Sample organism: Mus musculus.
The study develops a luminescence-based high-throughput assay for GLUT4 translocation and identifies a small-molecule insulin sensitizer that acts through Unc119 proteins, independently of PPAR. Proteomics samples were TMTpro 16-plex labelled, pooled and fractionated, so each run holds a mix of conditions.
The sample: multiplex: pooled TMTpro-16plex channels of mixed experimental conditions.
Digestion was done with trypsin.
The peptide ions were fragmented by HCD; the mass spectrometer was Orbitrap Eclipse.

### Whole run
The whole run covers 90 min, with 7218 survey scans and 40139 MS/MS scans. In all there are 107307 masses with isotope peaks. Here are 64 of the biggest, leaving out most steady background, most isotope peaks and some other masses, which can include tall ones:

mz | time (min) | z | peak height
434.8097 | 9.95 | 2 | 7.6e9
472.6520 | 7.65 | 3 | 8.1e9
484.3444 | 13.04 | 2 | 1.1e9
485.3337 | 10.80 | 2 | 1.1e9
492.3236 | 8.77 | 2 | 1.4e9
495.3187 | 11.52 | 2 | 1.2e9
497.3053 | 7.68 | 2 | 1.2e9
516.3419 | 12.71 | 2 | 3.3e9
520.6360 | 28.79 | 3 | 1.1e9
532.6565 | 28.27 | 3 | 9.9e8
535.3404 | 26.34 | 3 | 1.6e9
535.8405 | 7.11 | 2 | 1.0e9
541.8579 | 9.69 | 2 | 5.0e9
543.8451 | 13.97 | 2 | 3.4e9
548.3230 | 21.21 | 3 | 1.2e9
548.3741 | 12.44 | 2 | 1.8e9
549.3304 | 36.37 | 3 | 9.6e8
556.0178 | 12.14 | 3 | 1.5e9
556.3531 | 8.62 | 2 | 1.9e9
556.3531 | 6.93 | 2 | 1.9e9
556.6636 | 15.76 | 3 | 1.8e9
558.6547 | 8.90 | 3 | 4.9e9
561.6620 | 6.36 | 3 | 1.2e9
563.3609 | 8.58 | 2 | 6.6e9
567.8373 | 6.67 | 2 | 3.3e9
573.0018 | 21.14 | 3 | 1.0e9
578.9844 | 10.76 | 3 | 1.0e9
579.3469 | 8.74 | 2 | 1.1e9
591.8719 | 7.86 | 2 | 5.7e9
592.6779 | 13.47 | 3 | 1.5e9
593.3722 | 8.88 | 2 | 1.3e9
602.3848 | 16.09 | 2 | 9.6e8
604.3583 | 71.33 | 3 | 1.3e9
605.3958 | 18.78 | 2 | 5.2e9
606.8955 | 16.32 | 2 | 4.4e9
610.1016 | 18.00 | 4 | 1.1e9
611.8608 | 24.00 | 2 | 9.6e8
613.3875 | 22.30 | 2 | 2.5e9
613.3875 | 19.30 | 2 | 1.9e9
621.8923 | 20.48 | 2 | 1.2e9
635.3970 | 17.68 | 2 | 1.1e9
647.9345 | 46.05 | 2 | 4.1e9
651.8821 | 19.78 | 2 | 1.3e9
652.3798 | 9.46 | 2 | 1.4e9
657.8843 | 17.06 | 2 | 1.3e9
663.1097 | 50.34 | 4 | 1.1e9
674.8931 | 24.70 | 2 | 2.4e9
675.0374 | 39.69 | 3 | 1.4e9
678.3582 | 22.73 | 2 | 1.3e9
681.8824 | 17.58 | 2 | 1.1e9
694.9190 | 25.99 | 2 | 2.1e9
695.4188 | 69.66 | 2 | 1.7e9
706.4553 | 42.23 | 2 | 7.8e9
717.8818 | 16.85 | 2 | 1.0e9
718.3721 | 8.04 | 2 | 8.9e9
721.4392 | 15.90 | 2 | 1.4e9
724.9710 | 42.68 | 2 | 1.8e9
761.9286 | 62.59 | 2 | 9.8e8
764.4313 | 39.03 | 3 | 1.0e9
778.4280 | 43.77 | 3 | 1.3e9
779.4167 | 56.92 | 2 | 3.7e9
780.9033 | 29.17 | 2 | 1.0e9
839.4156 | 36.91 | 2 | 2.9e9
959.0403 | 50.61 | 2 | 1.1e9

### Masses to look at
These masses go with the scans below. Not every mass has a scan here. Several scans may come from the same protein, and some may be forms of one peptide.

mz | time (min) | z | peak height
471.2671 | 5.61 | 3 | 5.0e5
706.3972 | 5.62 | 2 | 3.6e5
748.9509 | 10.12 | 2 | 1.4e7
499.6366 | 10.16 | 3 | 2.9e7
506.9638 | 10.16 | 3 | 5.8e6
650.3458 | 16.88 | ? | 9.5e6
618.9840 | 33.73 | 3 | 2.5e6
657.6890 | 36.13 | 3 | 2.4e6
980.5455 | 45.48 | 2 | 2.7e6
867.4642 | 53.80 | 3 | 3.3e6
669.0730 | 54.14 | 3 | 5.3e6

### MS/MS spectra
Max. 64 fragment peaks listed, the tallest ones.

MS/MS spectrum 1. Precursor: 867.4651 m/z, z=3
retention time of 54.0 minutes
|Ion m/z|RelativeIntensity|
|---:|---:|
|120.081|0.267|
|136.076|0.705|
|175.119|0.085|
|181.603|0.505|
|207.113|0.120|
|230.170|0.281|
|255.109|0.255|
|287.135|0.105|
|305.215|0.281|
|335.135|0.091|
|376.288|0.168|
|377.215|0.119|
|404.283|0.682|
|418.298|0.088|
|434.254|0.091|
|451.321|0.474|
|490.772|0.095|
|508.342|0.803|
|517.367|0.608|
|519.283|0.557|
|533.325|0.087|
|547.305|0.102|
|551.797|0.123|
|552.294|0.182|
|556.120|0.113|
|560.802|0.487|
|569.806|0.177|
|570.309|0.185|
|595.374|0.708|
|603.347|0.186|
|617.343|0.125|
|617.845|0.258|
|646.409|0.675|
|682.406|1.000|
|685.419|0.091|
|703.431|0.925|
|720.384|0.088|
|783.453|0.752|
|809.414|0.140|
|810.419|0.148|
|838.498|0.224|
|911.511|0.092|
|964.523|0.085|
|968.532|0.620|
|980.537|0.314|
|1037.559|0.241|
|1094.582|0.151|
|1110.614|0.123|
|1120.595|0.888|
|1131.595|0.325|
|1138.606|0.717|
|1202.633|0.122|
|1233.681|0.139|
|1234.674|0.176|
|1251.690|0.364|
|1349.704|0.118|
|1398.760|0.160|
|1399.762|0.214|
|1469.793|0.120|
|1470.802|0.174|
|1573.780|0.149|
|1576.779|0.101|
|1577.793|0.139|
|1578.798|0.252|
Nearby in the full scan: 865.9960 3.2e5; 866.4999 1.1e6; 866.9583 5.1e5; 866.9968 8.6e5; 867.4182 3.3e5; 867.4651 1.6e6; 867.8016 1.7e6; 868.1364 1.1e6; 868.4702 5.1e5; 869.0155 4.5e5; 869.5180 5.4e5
Labelled peaks:
120.081 imm F
136.076 imm Y
287.135 int. GQT
305.215 cleaved tag
335.135 int. GYN
376.288 a1
404.283 b1
451.321 y1
508.342 y2
517.367 b2
595.374 y3
646.409 b3
682.406 y4
685.419 b4-H2O
703.431 b4
783.453 y5
911.511 y6
968.532 y7
980.537 b6
1037.559 b7
1110.614 a8
1120.595 b8-H2O
1131.595 y8
1138.606 b8
1202.633 y9
1233.681 b9-H2O
1234.674 b9-NH3
1251.690 b9
1349.704 y10
1398.760 b10
1399.762 b10+i
1469.793 b11
1470.802 b11+i
Matches:
#1 [TMTpro]-VLEGYNGTIFAYGQTSSGK[TMTpro] (confidence 99%)

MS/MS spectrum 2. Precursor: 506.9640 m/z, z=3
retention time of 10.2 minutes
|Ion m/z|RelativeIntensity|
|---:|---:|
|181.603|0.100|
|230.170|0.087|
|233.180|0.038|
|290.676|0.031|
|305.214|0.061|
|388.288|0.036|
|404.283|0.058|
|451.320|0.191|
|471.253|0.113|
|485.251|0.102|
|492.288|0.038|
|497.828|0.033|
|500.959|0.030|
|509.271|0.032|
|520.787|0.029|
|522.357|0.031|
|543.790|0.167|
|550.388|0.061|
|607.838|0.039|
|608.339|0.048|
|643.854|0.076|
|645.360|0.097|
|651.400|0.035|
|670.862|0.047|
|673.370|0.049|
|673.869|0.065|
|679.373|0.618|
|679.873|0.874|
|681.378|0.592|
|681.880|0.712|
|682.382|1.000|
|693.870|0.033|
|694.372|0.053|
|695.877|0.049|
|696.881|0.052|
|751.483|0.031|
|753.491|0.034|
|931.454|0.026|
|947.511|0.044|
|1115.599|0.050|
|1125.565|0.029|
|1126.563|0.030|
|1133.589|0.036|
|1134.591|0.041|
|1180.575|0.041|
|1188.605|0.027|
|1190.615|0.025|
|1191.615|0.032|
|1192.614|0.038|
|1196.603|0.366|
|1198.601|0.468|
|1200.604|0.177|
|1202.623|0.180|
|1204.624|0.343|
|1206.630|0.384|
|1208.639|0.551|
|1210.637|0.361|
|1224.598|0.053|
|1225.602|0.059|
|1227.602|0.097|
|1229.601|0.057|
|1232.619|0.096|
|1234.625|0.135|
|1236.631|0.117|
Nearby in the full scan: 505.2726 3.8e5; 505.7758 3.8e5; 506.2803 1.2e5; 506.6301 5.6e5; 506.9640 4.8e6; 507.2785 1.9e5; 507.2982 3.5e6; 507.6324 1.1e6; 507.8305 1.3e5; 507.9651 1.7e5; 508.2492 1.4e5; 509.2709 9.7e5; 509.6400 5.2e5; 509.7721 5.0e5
Labelled peaks: none made
Matches: unknown

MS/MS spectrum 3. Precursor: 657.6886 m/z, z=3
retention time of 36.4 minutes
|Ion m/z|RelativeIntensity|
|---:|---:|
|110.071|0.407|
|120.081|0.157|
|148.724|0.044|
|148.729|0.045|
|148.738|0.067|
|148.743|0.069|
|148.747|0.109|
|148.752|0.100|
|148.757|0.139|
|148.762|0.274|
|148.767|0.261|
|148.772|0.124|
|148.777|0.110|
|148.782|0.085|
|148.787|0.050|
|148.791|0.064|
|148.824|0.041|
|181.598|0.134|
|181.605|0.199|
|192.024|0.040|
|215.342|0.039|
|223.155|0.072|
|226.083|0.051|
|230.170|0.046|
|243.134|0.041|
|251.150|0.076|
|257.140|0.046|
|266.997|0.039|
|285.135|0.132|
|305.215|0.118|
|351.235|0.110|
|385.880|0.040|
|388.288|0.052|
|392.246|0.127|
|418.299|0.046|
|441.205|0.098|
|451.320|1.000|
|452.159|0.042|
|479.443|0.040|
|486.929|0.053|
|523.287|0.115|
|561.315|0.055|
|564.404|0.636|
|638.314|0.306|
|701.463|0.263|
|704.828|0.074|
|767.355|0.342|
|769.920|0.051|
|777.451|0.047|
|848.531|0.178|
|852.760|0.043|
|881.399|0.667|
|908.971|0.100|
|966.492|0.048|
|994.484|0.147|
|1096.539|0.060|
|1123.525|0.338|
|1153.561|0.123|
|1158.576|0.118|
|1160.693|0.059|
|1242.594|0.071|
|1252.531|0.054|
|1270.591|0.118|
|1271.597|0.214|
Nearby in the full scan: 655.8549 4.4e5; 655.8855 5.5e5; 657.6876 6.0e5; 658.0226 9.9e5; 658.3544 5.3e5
Labelled peaks:
110.071 imm H
120.081 imm F
223.155 int. HI-CO
243.134 int. LE
251.150 int. HI
257.140 int. FH-CO
285.135 int. FH
305.215 cleaved tag
351.235 y3(2+)
392.246 b1
451.320 y1
523.287 b2
564.404 y2
638.314 b3
701.463 y3
767.355 b4
848.531 y4
881.399 b5
966.492 a6
994.484 b6
1123.525 b7
1242.594 a8
1270.591 b8
Matches:
#1 [TMTpro]-SMDENLEFHIK[TMTpro] (confidence 99%)

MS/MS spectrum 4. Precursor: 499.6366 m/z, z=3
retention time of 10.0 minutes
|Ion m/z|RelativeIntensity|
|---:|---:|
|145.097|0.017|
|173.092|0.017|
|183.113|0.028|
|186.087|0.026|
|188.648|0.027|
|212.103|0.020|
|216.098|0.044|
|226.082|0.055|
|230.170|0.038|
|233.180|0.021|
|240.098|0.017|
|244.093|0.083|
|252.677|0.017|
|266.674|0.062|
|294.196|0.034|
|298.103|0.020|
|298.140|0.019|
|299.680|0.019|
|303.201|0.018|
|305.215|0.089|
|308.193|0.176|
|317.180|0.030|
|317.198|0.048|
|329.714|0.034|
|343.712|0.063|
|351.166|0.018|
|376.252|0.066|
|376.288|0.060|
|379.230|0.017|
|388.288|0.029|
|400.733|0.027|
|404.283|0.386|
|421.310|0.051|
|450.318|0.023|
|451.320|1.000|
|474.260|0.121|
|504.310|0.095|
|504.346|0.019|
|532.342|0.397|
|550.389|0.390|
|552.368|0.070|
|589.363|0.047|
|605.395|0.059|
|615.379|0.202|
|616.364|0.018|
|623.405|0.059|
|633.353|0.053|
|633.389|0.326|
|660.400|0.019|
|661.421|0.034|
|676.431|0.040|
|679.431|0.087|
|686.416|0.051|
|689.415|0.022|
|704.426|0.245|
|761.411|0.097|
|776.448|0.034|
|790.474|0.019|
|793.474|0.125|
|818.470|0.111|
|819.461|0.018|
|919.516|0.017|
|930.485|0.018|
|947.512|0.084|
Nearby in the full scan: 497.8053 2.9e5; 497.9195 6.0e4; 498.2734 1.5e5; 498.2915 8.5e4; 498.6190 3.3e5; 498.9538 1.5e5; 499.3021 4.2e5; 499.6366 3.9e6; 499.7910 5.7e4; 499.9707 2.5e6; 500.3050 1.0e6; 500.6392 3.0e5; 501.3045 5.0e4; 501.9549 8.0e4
Labelled peaks:
145.097 int. TA-CO
173.092 int. TA
186.087 int. AN
216.098 int. NE-CO
226.082 int. NE-H2O
244.093 int. NE
305.215 cleaved tag
376.288 a1
404.283 b1
451.320 y1
504.346 a2
532.342 b2
550.389 y2
605.395 a3
615.379 b3-H2O
616.364 b3-NH3
633.389 b3
661.421 y3-H2O
676.431 a4
679.431 y3
686.416 b4-H2O
704.426 b4
776.448 y4-NH3
790.474 a5
793.474 y4
818.470 b5
919.516 a6
930.485 b6-NH3
947.512 b6
Matches:
#1 [TMTpro]-VQTANEVK[TMTpro] (confidence 99%)

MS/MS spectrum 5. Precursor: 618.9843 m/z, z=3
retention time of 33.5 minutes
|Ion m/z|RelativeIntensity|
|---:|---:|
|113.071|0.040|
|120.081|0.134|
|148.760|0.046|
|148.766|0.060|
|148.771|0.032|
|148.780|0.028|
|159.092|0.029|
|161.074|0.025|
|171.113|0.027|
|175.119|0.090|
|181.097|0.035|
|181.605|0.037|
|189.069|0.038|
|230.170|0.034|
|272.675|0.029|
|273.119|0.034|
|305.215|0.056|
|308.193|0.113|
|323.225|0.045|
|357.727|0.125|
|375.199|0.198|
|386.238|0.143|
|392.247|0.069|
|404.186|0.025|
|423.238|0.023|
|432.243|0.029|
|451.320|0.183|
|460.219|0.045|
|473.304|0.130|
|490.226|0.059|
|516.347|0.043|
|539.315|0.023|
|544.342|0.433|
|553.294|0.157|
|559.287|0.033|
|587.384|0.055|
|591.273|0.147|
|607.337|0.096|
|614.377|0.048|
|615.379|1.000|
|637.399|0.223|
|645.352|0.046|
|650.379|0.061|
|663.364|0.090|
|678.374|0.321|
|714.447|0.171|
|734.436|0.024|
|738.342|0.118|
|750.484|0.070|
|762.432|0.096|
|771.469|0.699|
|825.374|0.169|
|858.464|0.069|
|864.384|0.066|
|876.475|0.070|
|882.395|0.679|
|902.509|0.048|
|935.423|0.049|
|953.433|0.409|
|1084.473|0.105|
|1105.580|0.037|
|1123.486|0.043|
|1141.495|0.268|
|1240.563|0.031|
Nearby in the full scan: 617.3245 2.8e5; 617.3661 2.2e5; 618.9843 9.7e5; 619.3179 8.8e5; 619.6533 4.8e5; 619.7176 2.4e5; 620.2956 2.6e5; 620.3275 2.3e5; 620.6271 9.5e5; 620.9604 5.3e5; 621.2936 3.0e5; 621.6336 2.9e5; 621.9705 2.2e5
Labelled peaks:
120.081 imm F
161.074 int. GM-CO
171.113 int. AV
175.119 y1
189.069 int. GM
305.215 cleaved tag
375.199 y3
404.186 y7-H2O(2+)
473.304 b2
490.226 y4
516.347 a3
544.342 b3
587.384 a4
591.273 y5
615.379 b4
714.447 b5
738.342 y6
771.469 b6
825.374 y7
864.384 y8-H2O
882.395 y8
902.509 b7
935.423 y9-H2O
953.433 y9
1084.473 y10
1123.486 y11-H2O
1141.495 y11
1240.563 y12
Matches:
#1 [TMTpro]-PAAAVGMAGSFTDAER (confidence 99%)

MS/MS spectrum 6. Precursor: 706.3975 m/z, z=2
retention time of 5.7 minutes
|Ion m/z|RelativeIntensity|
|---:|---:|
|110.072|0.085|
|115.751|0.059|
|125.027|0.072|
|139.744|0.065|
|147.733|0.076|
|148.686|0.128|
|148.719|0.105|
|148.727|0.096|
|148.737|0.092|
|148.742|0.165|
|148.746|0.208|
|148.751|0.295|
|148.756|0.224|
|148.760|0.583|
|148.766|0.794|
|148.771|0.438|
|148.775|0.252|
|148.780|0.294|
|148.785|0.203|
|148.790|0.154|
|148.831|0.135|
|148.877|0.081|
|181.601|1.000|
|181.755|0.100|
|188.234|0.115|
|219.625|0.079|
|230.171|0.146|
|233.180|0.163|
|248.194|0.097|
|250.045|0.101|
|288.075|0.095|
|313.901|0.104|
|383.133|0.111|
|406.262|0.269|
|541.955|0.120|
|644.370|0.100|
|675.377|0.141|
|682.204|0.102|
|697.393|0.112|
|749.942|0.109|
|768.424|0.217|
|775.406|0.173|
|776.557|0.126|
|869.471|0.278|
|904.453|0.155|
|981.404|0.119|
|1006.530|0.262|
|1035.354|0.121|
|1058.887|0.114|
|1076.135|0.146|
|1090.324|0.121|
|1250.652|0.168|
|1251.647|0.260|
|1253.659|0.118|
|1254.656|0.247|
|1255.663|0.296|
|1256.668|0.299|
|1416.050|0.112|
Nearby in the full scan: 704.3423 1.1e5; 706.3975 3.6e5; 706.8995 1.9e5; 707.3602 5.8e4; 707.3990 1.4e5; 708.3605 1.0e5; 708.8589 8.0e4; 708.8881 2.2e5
Labelled peaks:
110.072 imm H
406.262 b1
644.370 b3
697.393 precursor-H2O(2+)
768.424 y4
775.406 b4
869.471 y5
904.453 b5
1006.530 y6
Matches:
#1 [TMTpro]-THTMEGK[TMTpro] (confidence 95%)

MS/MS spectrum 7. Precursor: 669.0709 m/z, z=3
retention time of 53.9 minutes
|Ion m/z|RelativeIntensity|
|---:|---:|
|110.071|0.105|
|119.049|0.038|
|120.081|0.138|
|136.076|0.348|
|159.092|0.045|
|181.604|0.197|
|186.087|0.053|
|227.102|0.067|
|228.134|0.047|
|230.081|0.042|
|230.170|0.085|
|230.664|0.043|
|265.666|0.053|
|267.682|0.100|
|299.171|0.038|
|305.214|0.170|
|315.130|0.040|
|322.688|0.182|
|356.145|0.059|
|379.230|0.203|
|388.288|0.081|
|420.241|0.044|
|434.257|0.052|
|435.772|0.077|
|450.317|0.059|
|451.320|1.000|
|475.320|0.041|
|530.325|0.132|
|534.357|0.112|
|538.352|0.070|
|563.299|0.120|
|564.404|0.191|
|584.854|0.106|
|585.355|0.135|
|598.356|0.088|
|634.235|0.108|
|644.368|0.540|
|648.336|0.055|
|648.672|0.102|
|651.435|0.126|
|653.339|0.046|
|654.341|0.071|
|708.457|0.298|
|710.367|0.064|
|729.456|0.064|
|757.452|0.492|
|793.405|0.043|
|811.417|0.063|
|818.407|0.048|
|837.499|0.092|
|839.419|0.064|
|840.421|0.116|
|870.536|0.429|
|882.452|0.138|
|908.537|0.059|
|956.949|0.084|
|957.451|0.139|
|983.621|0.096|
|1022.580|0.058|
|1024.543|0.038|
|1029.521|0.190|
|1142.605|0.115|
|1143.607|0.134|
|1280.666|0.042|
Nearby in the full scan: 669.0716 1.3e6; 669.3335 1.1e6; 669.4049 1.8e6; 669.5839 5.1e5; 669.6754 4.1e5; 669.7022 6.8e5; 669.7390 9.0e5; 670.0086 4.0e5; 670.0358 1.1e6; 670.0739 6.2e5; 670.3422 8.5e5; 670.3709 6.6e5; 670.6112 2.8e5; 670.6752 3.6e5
Labelled peaks:
186.087 int. NA
228.134 int. NL
299.171 int. INA
305.214 cleaved tag
315.130 int. NAE
451.320 y1
530.325 b2
564.404 y2
644.368 b3
651.435 y3
708.457 y4
729.456 a4
757.452 b4
837.499 y5
870.536 b5
908.537 y6
983.621 b6
1022.580 y7
Matches:
#1 [TMTpro]-PQNLLINAEGSIK[TMTpro] (confidence 99%)

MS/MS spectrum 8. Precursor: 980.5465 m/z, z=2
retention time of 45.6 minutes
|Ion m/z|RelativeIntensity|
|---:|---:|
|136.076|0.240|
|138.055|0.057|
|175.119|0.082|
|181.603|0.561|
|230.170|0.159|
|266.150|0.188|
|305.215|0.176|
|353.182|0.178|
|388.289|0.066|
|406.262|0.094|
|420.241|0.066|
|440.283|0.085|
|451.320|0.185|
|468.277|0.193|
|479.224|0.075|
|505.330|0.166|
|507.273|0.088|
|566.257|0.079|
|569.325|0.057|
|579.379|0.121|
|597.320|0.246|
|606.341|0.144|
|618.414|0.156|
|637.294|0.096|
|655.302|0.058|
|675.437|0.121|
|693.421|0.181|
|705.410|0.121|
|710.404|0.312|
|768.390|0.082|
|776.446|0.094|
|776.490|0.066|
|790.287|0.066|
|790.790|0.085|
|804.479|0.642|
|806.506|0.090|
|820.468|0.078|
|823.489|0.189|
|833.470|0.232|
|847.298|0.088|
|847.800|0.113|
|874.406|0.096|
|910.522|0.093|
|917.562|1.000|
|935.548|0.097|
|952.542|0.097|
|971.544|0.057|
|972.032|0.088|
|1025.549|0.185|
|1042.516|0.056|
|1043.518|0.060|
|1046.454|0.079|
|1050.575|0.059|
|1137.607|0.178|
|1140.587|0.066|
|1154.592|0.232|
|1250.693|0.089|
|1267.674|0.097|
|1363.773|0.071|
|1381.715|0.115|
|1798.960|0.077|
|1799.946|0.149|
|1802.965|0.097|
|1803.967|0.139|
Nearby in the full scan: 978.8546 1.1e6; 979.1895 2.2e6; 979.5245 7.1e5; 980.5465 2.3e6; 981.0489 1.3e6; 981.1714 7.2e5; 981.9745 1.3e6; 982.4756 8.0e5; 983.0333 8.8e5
Labelled peaks:
136.076 imm Y
305.215 cleaved tag
440.283 a1
451.320 y1
468.277 b1
569.325 a2
579.379 y2
597.320 b2
693.421 y3
710.404 b3
806.506 y4
823.489 b4
910.522 b5
935.548 y5
971.544 precursor-H2O(2+)
972.032 precursor-NH3(2+)
1025.549 b6
1050.575 y6
1137.607 y7
1154.592 b7
1250.693 y8
1267.674 b8
1363.773 y9
1381.715 b9
Matches:
#1 [TMTpro]-YELLSDELNQK[TMTpro] (confidence 99%)

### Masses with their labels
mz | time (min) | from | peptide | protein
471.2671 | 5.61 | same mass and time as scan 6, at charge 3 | [TMTpro]-THTMEGK[TMTpro] | Kif5b (or a close relative)
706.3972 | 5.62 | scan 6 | [TMTpro]-THTMEGK[TMTpro] | Kif5b (or a close relative)
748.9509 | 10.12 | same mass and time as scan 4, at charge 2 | [TMTpro]-VQTANEVK[TMTpro] | Kif5b
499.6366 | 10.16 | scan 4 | [TMTpro]-VQTANEVK[TMTpro] | Kif5b
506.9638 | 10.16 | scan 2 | unlabelled | -
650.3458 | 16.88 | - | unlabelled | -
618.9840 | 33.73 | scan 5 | [TMTpro]-PAAAVGMAGSFTDAER | Kif5b
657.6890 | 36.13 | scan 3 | [TMTpro]-SMDENLEFHIK[TMTpro] | Kif5b (or a close relative)
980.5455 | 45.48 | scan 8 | [TMTpro]-YELLSDELNQK[TMTpro] | Kif5b
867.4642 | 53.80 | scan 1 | [TMTpro]-VLEGYNGTIFAYGQTSSGK[TMTpro] | Kif5b (or a close relative)
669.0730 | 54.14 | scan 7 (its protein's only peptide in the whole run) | [TMTpro]-PQNLLINAEGSIK[TMTpro] | Cdk2 (rests on one peptide)

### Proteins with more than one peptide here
- Scans 1, 3, 4, 5, 6 and 8: 6 peptides of Kinesin-1 heavy chain (Kif5b, Q61768). These scans cover residues 73-98, 121-131, 403-418, 516-526 and 691-698 of its 963 residues. 3 of the peptides could also come from a close relative.